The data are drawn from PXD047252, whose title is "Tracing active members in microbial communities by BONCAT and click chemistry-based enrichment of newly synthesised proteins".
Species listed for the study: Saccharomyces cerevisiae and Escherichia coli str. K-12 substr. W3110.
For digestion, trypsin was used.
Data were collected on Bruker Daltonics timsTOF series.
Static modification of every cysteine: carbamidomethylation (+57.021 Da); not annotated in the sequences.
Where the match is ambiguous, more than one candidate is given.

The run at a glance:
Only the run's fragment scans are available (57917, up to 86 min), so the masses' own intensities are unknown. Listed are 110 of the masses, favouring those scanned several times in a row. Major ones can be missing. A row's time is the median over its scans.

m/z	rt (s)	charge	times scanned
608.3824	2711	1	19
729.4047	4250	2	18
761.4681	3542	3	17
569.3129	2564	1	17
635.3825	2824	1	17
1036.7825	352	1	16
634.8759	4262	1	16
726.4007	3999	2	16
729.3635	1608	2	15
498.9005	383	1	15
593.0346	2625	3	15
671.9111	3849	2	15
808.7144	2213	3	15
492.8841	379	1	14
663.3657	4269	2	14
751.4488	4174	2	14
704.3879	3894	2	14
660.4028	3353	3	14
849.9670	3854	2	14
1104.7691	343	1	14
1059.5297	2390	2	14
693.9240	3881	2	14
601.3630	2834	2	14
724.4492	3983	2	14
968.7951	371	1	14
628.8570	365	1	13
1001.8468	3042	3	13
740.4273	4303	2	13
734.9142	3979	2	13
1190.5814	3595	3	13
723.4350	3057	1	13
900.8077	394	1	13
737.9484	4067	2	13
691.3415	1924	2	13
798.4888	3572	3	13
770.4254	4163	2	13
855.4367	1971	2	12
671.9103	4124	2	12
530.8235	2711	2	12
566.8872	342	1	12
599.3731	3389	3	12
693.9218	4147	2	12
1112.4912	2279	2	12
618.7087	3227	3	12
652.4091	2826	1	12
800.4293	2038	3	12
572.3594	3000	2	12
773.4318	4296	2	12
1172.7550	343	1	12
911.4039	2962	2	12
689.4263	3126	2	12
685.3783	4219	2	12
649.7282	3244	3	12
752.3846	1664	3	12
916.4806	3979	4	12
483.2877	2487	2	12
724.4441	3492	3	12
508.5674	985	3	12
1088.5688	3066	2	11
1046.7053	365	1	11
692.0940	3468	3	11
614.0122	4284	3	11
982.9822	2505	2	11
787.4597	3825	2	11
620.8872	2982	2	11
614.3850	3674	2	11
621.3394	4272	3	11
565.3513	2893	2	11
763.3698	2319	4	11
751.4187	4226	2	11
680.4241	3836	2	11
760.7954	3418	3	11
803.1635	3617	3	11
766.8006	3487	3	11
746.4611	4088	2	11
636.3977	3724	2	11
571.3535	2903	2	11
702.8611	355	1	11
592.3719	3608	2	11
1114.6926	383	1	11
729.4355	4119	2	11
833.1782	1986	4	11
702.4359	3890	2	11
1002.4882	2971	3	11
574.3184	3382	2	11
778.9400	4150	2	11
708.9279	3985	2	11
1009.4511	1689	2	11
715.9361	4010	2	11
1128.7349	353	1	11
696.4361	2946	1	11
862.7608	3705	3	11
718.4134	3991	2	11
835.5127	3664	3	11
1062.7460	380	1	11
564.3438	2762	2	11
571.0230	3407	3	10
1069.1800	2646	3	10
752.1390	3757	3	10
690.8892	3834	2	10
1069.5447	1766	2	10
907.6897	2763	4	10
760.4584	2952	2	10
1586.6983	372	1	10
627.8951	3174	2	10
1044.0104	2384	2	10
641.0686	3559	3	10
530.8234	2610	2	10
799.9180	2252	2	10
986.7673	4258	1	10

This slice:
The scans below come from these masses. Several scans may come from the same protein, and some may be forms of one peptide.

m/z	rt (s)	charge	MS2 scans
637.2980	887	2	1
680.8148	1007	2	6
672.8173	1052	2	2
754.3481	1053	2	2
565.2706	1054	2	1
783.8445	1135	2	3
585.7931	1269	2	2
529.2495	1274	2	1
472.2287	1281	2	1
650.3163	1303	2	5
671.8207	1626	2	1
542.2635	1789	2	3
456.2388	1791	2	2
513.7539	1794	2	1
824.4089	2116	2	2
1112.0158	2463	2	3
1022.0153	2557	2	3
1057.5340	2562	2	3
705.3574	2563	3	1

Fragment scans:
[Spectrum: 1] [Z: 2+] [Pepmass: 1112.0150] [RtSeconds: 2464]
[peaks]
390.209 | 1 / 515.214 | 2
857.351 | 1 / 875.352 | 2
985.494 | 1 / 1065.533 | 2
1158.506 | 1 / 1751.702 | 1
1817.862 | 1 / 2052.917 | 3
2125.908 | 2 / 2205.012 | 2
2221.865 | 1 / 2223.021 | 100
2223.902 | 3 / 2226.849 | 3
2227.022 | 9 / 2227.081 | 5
Match: GIGGDDSWSPSVSAEFQLSAGR 60%
From: Beta-galactosidase (lacZ, P00722), if the peptide is right
Annotation: 390.209 = y4 | 1065.533 = y10 | 2052.917 = y20 | 515.214 = b6 | 875.352 = b9 | 1158.506 = b12 | 2223.021 = p

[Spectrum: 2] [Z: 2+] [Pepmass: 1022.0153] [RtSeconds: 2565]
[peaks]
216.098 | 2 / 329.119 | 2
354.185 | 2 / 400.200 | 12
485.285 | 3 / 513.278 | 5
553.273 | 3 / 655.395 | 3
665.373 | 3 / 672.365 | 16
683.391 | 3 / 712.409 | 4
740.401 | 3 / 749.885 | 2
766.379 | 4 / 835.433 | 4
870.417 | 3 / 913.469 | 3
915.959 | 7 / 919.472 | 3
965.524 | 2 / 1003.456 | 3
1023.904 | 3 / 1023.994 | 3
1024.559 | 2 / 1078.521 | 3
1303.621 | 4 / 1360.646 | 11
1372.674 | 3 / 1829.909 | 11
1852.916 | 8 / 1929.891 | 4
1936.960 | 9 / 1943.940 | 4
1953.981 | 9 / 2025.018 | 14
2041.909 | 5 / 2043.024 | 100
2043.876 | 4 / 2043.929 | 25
Match: VNWLGLGPQENYPDRLTA 99%
From: Beta-galactosidase (lacZ, P00722)
Annotation: 672.365 = y6 | 835.433 = y7 | 1078.521 = y9 | 1303.621 = y11 | 1360.646 = y12 | 1829.909 = y16 | 1943.940 = y17 | 400.200 = b3 | 513.278 = b4 | 683.391 = b6 | 740.401 = b7 | 965.524 = b9 | 870.417 = b15++ | 1852.916 = b16 | 1953.981 = b17 | 553.273 = b5-NH3 | 665.373 = b6-H2O | 1936.960 = b17-NH3 | 485.285 = a4 | 655.395 = a6 | 712.409 = a7 | 2043.024 = p

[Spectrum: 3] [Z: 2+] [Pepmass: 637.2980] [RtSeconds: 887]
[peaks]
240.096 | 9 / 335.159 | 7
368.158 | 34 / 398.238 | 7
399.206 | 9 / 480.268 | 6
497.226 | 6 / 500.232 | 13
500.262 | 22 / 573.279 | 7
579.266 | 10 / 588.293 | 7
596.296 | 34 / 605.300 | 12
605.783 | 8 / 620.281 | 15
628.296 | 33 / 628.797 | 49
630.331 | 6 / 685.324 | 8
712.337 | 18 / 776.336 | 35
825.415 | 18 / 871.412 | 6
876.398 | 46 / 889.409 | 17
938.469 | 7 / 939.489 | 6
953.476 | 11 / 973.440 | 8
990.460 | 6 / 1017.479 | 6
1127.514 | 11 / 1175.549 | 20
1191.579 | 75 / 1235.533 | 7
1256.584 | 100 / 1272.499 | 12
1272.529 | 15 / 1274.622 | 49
Match: QQQLM[Oxidation]ETSHR 99%
From: Beta-galactosidase (lacZ, P00722)
Annotation: 399.206 = y3 | 500.262 = y4 | 776.336 = y6 | 889.409 = y7 | 1017.479 = y8 | 573.279 = y9++ | 712.337 = y6-CH4SO | 871.412 = y7-H2O | 953.476 = y8-CH4SO | 500.232 = y8-H2O++ | 1127.514 = y9-H2O | 240.096 = b2-NH3 | 368.158 = b3-NH3 | 605.300 = p-CH4SO++ | 628.296 = p-H2O++ | 628.797 = p-NH3++

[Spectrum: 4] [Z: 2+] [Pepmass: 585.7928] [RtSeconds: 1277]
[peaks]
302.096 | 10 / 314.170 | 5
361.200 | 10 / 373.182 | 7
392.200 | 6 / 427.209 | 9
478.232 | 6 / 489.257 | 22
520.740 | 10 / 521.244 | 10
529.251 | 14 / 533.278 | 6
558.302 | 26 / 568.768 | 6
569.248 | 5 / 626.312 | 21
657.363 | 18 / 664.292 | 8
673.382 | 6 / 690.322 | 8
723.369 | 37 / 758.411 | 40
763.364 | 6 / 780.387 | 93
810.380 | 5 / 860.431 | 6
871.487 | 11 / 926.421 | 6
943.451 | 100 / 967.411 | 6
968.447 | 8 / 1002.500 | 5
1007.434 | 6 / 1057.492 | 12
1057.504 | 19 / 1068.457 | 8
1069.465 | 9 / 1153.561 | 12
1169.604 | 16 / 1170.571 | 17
Match: LNYGPHQWR 99%
From: Beta-galactosidase (lacZ, P00722)
Annotation: 361.200 = y2 | 489.257 = y3 | 626.312 = y4 | 723.369 = y5 | 780.387 = y6 | 943.451 = y7 | 1057.492 = y8 | 529.251 = y8++ | 810.380 = b7 | 763.364 = y6-NH3 | 926.421 = y7-NH3 | 520.740 = y8-NH3++ | 373.182 = b3-H2O | 1170.571 = p | 521.244 = y8-NH3++ M+1

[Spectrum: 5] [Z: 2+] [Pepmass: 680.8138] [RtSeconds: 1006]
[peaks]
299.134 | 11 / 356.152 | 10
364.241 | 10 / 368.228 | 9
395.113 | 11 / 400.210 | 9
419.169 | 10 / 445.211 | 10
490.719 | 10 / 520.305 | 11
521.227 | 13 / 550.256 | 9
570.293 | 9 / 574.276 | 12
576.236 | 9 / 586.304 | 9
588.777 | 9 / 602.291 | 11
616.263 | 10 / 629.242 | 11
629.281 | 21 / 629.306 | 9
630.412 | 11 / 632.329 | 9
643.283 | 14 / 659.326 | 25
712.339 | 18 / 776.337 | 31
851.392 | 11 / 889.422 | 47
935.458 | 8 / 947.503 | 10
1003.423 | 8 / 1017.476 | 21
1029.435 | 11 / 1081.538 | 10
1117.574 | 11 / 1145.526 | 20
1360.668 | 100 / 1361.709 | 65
Relative to scan 3, the neutral mass is about 87.03 Da heavier. The peaks in common include that scan's y6, y7 and y8.
Match: SQQQLM[Oxidation]ETSHR 99%
From: Beta-galactosidase (lacZ, P00722)
Annotation: 629.306 = y5 | 776.337 = y6 | 889.422 = y7 | 445.211 = y7++ | 1017.476 = y8 | 1145.526 = y9 | 712.339 = y6-CH4SO | 1081.538 = y9-CH4SO

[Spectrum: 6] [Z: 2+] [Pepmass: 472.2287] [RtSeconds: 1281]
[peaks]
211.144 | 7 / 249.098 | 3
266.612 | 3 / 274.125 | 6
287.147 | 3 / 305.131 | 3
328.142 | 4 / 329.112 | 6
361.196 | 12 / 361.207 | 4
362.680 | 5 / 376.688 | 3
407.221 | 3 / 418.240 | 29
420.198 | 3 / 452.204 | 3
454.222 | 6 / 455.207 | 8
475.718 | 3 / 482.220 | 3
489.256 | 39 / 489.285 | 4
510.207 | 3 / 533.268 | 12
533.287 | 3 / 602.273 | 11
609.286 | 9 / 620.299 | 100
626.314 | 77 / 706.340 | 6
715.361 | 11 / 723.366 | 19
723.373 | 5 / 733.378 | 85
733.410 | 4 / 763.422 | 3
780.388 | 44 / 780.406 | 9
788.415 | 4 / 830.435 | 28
Against scan 4, the neutral mass is about 227.13 Da lighter. Recurring here: scan 4's y2, y3, y4, y5 and y6.
Match: YGPHQWR 99%
From: Beta-galactosidase (lacZ, P00722)
Annotation: 361.196 = y2 | 489.256 = y3 | 626.314 = y4 | 723.366 = y5 | 780.388 = y6 | 455.207 = b4 | 609.286 = y4-NH3 | 706.340 = y5-NH3 | 420.198 = internal GPHQ | 452.204 = internal HQW

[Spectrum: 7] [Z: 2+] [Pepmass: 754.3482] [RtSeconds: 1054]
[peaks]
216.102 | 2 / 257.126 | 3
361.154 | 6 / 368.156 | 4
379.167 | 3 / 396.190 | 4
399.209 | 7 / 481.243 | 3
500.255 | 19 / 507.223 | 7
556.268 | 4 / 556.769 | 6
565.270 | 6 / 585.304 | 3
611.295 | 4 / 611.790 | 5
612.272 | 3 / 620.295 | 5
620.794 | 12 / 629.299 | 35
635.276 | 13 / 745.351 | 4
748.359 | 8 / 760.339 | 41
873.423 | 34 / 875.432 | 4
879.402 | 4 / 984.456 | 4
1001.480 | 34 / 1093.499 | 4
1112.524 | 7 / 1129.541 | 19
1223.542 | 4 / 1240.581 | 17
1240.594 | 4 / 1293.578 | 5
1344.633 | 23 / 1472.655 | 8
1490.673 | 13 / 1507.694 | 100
Match: YSQQQLMETSHR 99%
From: Beta-galactosidase (lacZ, P00722)
Annotation: 399.209 = y3 | 500.255 = y4 | 629.299 = y5 | 760.339 = y6 | 873.423 = y7 | 1001.480 = y8 | 1129.541 = y9 | 565.270 = y9++ | 1344.633 = y11 | 507.223 = b4 | 635.276 = b5 | 748.359 = b6 | 879.402 = b7 | 611.295 = y5-H2O | 612.272 = y5-NH3 | 984.456 = y8-NH3 | 1112.524 = y9-NH3 | 556.268 = y9-H2O++ | 1240.581 = y10-NH3 | 620.295 = y10-H2O++ | 620.794 = y10-NH3++ | 361.154 = b3-H2O | 745.351 = p-H2O++ | 1507.694 = p | 257.126 = internal QQ | 556.769 = y9-H2O++ M+1

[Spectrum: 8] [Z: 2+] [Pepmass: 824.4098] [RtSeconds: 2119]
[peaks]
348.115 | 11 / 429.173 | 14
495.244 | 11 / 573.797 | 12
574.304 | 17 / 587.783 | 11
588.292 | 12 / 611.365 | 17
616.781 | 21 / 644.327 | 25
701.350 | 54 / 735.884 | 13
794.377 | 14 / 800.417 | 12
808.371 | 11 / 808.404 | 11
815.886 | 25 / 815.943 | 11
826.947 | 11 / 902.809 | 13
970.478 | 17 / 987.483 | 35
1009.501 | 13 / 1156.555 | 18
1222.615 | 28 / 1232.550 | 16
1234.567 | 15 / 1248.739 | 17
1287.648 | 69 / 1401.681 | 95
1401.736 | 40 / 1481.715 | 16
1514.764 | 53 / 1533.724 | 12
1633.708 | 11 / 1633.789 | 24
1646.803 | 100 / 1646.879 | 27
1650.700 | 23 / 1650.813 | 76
Match: HLLHAEEGTWLNID 50%
From: Beta-galactosidase (lacZ, P00722), if the peptide is right
Annotation: 587.783 = b10++ | 1287.648 = b11 | 644.327 = b11++ | 1401.681 = b12 | 701.350 = b12++ | 1514.764 = b13 | 970.478 = b9-H2O | 1156.555 = b10-H2O | 815.886 = p-NH3++

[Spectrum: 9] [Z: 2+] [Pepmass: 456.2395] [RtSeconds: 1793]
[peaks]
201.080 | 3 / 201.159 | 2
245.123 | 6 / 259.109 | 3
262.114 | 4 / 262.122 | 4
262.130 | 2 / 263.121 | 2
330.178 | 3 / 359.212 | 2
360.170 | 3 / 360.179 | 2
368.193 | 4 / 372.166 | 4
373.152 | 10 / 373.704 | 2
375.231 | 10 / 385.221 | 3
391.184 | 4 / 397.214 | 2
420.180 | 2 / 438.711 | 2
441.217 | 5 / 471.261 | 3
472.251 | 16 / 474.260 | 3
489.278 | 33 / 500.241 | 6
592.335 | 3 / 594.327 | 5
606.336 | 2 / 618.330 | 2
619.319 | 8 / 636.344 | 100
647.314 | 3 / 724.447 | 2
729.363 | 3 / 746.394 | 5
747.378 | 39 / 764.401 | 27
Match: FQFNISR 99%
From: Beta-galactosidase (lacZ, P00722)
Annotation: 375.231 = y3 | 489.278 = y4 | 636.344 = y5 | 764.401 = y6 | 245.123 = y2-NH3 | 471.261 = y4-H2O | 472.251 = y4-NH3 | 618.330 = y5-H2O | 619.319 = y5-NH3 | 746.394 = y6-H2O | 747.378 = y6-NH3 | 373.704 = y6-H2O++ | 259.109 = b2-NH3

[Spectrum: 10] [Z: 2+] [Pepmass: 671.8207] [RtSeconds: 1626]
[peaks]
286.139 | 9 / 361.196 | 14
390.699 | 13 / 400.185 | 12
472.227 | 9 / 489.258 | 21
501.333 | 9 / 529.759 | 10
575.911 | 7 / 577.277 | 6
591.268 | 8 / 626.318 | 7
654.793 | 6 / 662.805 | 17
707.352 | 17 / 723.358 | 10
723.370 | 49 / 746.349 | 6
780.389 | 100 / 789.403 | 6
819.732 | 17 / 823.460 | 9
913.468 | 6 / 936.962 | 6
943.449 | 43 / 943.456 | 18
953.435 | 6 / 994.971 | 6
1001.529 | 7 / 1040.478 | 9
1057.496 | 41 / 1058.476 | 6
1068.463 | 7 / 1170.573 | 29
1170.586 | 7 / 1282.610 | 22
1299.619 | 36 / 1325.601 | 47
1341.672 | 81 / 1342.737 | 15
Relative to scan 4, the neutral mass is about 172.06 Da heavier. Recurring here: that scan's y2, y3, y4, y5, y6, y7 and y8.
Match: [Carbamyl]-ELNYGPHQWR 90%
From: Beta-galactosidase (lacZ, P00722)
Annotation: 361.196 = y2 | 489.258 = y3 | 626.318 = y4 | 723.370 = y5 | 780.389 = y6 | 390.699 = y6++ | 943.456 = y7 | 472.227 = y7++ | 1057.496 = y8 | 1170.586 = y9 | 286.139 = b2 | 400.185 = b3 | 1040.478 = y8-NH3 | 577.277 = y9-NH3++ | 662.805 = p-H2O++

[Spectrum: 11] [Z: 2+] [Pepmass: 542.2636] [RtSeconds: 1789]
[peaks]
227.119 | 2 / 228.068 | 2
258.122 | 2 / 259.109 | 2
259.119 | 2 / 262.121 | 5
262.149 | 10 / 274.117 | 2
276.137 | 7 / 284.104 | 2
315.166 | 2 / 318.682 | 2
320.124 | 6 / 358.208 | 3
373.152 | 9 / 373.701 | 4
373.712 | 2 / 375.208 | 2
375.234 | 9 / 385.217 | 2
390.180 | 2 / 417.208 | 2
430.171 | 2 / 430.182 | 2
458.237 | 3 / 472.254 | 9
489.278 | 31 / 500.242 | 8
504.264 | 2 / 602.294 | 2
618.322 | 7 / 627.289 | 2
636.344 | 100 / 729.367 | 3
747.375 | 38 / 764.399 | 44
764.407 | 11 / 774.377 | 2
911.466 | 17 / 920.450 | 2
Relative to scan 9, this peptide measures about 172.05 Da heavier. Shared peaks include scan 9's y3, y4, y5 and y6.
Match: GDFQFNISR 99%
From: Beta-galactosidase (lacZ, P00722)
Annotation: 262.149 = y2 | 375.234 = y3 | 489.278 = y4 | 636.344 = y5 | 318.682 = y5++ | 764.407 = y6 | 911.466 = y7 | 320.124 = b3 | 358.208 = y3-NH3 | 472.254 = y4-NH3 | 747.375 = y6-NH3 | 373.701 = y6-H2O++ | 430.171 = b4-H2O | 262.121 = internal FN | 315.166 = internal NIS

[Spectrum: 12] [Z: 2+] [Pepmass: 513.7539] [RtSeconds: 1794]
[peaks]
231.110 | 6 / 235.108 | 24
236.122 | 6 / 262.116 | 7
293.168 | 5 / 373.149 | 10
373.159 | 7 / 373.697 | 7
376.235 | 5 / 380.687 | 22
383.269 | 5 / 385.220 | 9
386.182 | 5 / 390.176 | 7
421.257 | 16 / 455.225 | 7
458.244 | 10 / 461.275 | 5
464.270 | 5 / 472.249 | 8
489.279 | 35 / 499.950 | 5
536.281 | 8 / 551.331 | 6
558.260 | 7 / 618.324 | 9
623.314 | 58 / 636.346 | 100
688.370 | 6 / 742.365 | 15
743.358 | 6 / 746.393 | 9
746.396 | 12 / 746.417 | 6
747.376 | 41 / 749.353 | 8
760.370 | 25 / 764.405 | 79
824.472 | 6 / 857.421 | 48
Relative to scan 11, the neutral mass is about 57.02 Da lighter. Recurring here: that scan's y4, y5 and y6.
Match: DFQFNISR 85%
From: Beta-galactosidase (lacZ, P00722)
Annotation: 489.279 = y4 | 636.346 = y5 | 764.405 = y6 | 472.249 = y4-NH3 | 618.324 = y5-H2O | 746.393 = y6-H2O | 747.376 = y6-NH3 | 373.697 = y6-H2O++ | 373.149 = b3-H2O | 235.108 = a2 | 262.116 = internal FN | 390.176 = internal QFN

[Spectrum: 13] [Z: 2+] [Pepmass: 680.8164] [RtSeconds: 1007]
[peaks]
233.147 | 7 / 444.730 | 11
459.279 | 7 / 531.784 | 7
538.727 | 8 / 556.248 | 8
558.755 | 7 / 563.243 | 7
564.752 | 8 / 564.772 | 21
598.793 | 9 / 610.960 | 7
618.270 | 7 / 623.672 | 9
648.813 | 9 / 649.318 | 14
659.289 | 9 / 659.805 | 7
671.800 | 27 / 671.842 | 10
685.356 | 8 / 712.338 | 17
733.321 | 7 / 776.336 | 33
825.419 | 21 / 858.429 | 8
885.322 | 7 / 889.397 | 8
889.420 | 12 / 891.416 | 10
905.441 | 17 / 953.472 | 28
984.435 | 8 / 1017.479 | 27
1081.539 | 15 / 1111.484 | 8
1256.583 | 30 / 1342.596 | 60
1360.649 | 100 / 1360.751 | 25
The same precursor as scan 5 and at about the same time. Shared peaks include that scan's y6, y7 and y8.
Match: SQQQLM[Oxidation]ETSHR 75%
From: Beta-galactosidase (lacZ, P00722), if the peptide is right
Annotation: 776.336 = y6 | 889.420 = y7 | 1017.479 = y8 | 712.338 = y6-CH4SO | 825.419 = y7-CH4SO | 1081.539 = y9-CH4SO | 564.752 = y9-NH3++ | 1256.583 = y10-NH3 | 671.800 = p-H2O++

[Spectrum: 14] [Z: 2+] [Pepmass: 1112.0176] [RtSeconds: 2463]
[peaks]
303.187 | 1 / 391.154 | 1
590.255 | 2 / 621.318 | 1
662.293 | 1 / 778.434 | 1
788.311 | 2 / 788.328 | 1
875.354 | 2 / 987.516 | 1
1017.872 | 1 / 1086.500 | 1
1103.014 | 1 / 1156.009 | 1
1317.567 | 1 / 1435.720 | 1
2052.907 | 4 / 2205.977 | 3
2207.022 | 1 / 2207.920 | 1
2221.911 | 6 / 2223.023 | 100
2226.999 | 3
Match: GIGGDDSWSPSVSAEFQLSAGR 60%
From: Beta-galactosidase (lacZ, P00722), if the peptide is right
Annotation: 778.434 = y7 | 1435.720 = y14 | 2052.907 = y20 | 788.328 = b8 | 875.354 = b9 | 1103.014 = p-H2O++ | 2223.023 = p

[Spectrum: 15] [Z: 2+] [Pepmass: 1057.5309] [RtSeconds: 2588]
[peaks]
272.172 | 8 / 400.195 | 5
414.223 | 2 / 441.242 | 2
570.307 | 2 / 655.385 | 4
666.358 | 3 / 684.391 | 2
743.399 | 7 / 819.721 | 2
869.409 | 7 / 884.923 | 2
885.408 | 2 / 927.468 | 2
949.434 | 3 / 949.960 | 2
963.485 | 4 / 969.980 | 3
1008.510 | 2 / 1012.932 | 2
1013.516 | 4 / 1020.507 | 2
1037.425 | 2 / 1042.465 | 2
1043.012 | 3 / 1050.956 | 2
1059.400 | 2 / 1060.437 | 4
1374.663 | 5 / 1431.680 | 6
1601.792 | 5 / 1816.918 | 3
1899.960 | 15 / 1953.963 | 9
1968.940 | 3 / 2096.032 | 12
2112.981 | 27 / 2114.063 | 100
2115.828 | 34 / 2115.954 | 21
Relative to scan 2, the neutral mass is about 71.03 Da heavier. Shared peaks include scan 2's b3 and b17. Moved by the same mass: scan 2's y6 to 743.399 (y7 here), y11 to 1374.663 (y12 here), y12 to 1431.680 (y13 here).
Match: VNWLGLGPQENYPDRLTAA 90%
From: Beta-galactosidase (lacZ, P00722)
Annotation: 743.399 = y7 | 1020.507 = y9 | 1374.663 = y12 | 1431.680 = y13 | 1601.792 = y15 | 400.195 = b3 | 570.307 = b5 | 1953.963 = b17 | 666.358 = b6-NH3 | 2114.063 = p

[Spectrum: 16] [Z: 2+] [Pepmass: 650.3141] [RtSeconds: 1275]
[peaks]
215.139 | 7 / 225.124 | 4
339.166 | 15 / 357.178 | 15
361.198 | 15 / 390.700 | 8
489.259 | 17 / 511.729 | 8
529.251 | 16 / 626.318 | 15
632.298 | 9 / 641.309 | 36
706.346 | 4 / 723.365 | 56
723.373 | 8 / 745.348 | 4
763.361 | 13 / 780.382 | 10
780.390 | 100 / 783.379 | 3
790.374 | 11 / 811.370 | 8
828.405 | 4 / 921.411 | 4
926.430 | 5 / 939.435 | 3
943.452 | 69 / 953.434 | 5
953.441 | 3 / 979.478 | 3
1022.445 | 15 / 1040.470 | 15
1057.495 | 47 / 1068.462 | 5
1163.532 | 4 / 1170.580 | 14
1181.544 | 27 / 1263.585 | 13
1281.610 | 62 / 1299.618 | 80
Relative to scan 10, this peptide measures about 43.01 Da lighter. Shared peaks include that scan's y3, y4, y5, y6, y6++, y7, y8 and y9. Moved by the same mass: scan 10's b3 to 357.178.
Match: ELNYGPHQWR 99%
From: Beta-galactosidase (lacZ, P00722)
Annotation: 361.198 = y2 | 489.259 = y3 | 626.318 = y4 | 723.365 = y5 | 780.390 = y6 | 390.700 = y6++ | 943.452 = y7 | 1057.495 = y8 | 529.251 = y8++ | 1170.580 = y9 | 357.178 = b3 | 811.370 = b7 | 939.435 = b8 | 706.346 = y5-NH3 | 763.361 = y6-NH3 | 926.430 = y7-NH3 | 1040.470 = y8-NH3 | 225.124 = b2-H2O | 339.166 = b3-H2O | 921.411 = b8-H2O | 215.139 = a2 | 783.379 = a7 | 641.309 = p-H2O++ | 1299.618 = p

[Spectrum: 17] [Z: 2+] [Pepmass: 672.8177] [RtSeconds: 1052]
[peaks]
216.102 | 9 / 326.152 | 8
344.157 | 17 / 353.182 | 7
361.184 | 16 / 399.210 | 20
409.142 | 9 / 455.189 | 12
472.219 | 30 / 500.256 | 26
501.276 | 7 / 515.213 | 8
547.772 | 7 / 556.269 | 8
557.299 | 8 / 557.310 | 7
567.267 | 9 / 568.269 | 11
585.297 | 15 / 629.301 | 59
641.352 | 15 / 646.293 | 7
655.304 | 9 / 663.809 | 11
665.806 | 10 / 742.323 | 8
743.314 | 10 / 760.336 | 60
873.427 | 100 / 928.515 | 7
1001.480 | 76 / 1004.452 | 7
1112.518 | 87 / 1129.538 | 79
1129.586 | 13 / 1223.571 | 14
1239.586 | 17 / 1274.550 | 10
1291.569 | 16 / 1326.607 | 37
Against scan 5, this peptide measures about 15.99 Da lighter. Shared peaks include scan 5's y5. Shifted by that mass: scan 5's y6 to 760.336, y7 to 873.427, y8 to 1001.480, y9 to 1129.538.
Match: SQQQLMETSHR 99%
From: Beta-galactosidase (lacZ, P00722)
Annotation: 399.210 = y3 | 500.256 = y4 | 629.301 = y5 | 760.336 = y6 | 873.427 = y7 | 1001.480 = y8 | 1129.538 = y9 | 344.157 = b3 | 472.219 = b4 | 585.297 = b5 | 742.323 = y6-H2O | 743.314 = y6-NH3 | 1112.518 = y9-NH3 | 556.269 = y9-H2O++ | 1239.586 = y10-H2O | 326.152 = b3-H2O | 455.189 = b4-NH3 | 568.269 = b5-NH3 | 557.299 = a5 | 663.809 = p-H2O++

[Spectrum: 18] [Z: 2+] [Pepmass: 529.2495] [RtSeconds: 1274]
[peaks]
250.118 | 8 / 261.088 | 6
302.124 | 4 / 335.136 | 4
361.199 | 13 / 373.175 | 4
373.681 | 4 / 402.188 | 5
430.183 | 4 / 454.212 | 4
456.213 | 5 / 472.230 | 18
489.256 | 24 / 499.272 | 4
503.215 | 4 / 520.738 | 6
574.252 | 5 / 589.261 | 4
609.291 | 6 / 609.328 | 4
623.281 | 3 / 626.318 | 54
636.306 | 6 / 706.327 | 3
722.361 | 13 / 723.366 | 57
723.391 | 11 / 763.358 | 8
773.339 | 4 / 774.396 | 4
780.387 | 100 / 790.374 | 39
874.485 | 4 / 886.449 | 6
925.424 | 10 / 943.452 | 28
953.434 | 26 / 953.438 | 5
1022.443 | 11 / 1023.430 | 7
Against scan 4, this peptide measures about 113.09 Da lighter. Recurring here: scan 4's y2, y3, y4, y5, y6 and y7.
Match: NYGPHQWR 99%
From: Beta-galactosidase (lacZ, P00722)
Annotation: 361.199 = y2 | 489.256 = y3 | 626.318 = y4 | 723.366 = y5 | 780.387 = y6 | 943.452 = y7 | 472.230 = y7++ | 335.136 = b3 | 609.291 = y4-NH3 | 763.358 = y6-NH3 | 261.088 = b2-NH3 | 250.118 = a2 | 520.738 = p-NH3++

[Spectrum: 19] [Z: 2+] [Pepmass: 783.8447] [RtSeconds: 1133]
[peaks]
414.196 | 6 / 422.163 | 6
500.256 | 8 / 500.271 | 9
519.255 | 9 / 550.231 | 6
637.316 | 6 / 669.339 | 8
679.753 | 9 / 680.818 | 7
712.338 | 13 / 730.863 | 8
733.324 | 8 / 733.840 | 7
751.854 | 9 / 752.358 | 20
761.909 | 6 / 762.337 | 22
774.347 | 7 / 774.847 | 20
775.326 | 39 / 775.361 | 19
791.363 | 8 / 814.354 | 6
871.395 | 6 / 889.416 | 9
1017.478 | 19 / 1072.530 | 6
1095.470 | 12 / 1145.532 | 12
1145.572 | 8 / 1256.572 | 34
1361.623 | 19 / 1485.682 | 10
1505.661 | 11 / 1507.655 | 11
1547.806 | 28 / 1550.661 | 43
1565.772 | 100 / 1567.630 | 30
Compared with scan 5, the neutral mass is about 206.06 Da heavier. The peaks in common include scan 5's y7, y8 and y9.
Match: [Carbamyl]-YSQQQLM[Oxidation]ETSHR 85%
From: Beta-galactosidase (lacZ, P00722)
Annotation: 500.256 = y4 | 889.416 = y7 | 1017.478 = y8 | 1145.532 = y9 | 680.818 = y11++ | 422.163 = b3 | 550.231 = b4 | 791.363 = b6 | 712.338 = y6-CH4SO | 871.395 = y7-H2O | 1256.572 = y10-NH3 | 774.347 = b6-NH3 | 751.854 = p-CH4SO++ | 774.847 = p-H2O++ | 775.326 = p-NH3++

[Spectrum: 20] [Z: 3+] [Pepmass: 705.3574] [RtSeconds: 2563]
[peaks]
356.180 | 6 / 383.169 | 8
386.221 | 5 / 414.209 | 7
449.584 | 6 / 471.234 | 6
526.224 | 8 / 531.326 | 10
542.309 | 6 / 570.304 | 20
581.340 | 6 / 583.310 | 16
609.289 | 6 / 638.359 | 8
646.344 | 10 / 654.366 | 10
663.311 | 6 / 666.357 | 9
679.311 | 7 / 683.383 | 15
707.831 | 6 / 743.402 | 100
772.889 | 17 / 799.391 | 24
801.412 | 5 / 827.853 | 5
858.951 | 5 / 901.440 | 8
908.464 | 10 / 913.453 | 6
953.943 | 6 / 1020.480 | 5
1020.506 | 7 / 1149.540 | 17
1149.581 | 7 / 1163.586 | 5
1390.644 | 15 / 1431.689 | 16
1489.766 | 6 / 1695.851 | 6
Same neutral mass as scan 15, at another charge and at about the same time. The peaks in common include scan 15's b5, y7, y9 and y13.
Match: VNWLGLGPQENYPDRLTAA 90%
From: Beta-galactosidase (lacZ, P00722)
Annotation: 531.326 = y5 | 646.344 = y6 | 743.402 = y7 | 1020.506 = y9 | 1149.540 = y10 | 1431.689 = y13 | 772.889 = y14++ | 801.412 = y15++ | 570.304 = b5 | 683.383 = b6 | 679.311 = y12-NH3++ | 707.831 = y13-NH3++ | 383.169 = b3-NH3 | 666.357 = b6-NH3 | 542.309 = a5 | 471.234 = internal NWLG

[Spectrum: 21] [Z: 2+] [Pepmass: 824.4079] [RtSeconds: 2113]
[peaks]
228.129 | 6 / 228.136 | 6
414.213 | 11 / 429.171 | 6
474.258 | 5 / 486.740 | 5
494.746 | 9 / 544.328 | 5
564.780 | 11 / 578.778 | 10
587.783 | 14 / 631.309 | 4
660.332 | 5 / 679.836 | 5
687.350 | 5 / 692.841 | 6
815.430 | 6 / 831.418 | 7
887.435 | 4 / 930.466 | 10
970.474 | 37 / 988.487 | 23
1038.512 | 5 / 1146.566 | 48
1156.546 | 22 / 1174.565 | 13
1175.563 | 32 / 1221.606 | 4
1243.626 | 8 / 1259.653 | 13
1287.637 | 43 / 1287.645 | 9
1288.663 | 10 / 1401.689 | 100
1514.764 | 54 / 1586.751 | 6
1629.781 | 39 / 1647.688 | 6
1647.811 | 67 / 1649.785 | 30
Match: HLLHAEEGTWLNID 90%
From: Beta-galactosidase (lacZ, P00722)
Annotation: 474.258 = y4 | 660.332 = y5 | 887.435 = b8 | 988.487 = b9 | 494.746 = b9++ | 1174.565 = b10 | 587.783 = b10++ | 1287.645 = b11 | 1401.689 = b12 | 1514.764 = b13 | 970.474 = b9-H2O | 1156.546 = b10-H2O | 578.778 = b10-H2O++ | 692.841 = b12-NH3++ | 1146.566 = a10 | 1259.653 = a11 | 1647.811 = p | 228.136 = internal LN | 414.213 = internal WLN

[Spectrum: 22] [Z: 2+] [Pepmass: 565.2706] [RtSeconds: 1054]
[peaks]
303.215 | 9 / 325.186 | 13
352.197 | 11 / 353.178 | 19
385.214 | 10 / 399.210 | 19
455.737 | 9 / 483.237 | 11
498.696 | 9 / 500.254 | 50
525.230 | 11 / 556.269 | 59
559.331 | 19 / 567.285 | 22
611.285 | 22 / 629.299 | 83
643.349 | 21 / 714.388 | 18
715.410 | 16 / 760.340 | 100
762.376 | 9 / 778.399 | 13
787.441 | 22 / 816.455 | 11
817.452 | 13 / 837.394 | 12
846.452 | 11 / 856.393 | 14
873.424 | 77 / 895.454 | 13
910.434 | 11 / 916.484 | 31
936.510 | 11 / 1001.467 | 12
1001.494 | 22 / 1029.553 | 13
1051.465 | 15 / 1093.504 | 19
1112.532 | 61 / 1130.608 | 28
Against scan 17, this peptide measures about 215.09 Da lighter. Recurring here: that scan's y3, y4, y5, y6 and y7.
Match: QQLMETSHR 99%
From: Beta-galactosidase (lacZ, P00722)
Annotation: 399.210 = y3 | 500.254 = y4 | 629.299 = y5 | 760.340 = y6 | 873.424 = y7 | 611.285 = y5-H2O | 856.393 = y7-NH3 | 352.197 = b3-H2O | 353.178 = b3-NH3 | 483.237 = b4-H2O | 556.269 = p-H2O++

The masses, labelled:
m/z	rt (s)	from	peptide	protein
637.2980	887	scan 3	QQQLM[Oxidation]ETSHR	lacZ
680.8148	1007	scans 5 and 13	SQQQLM[Oxidation]ETSHR	lacZ
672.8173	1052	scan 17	SQQQLMETSHR	lacZ
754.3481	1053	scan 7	YSQQQLMETSHR	lacZ
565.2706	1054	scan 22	QQLMETSHR	lacZ
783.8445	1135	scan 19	[Carbamyl]-YSQQQLM[Oxidation]ETSHR	lacZ
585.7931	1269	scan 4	LNYGPHQWR	lacZ
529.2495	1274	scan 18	NYGPHQWR	lacZ
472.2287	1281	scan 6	YGPHQWR	lacZ
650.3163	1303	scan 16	ELNYGPHQWR	lacZ
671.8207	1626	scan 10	[Carbamyl]-ELNYGPHQWR	lacZ
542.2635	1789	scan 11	GDFQFNISR	lacZ
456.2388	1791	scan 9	FQFNISR	lacZ
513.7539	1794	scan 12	DFQFNISR	lacZ
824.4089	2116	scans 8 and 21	HLLHAEEGTWLNID	lacZ
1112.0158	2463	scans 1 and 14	GIGGDDSWSPSVSAEFQLSAGR (uncertain)	lacZ, if the peptide is right
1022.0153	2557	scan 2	VNWLGLGPQENYPDRLTA	lacZ
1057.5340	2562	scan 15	VNWLGLGPQENYPDRLTAA	lacZ
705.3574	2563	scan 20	VNWLGLGPQENYPDRLTAA	lacZ

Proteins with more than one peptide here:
- Scans 2, 3, 4, 5, 6, 7, 9, 10, 11, 12, 15, 16, 17, 18, 19, 20, 21 and 22: 14 peptides of Beta-galactosidase (lacZ, P00722). These scans cover residues 896-914 and 944-988 of its 1024 residues. Scans 1, 8, 13 and 14 may belong here too.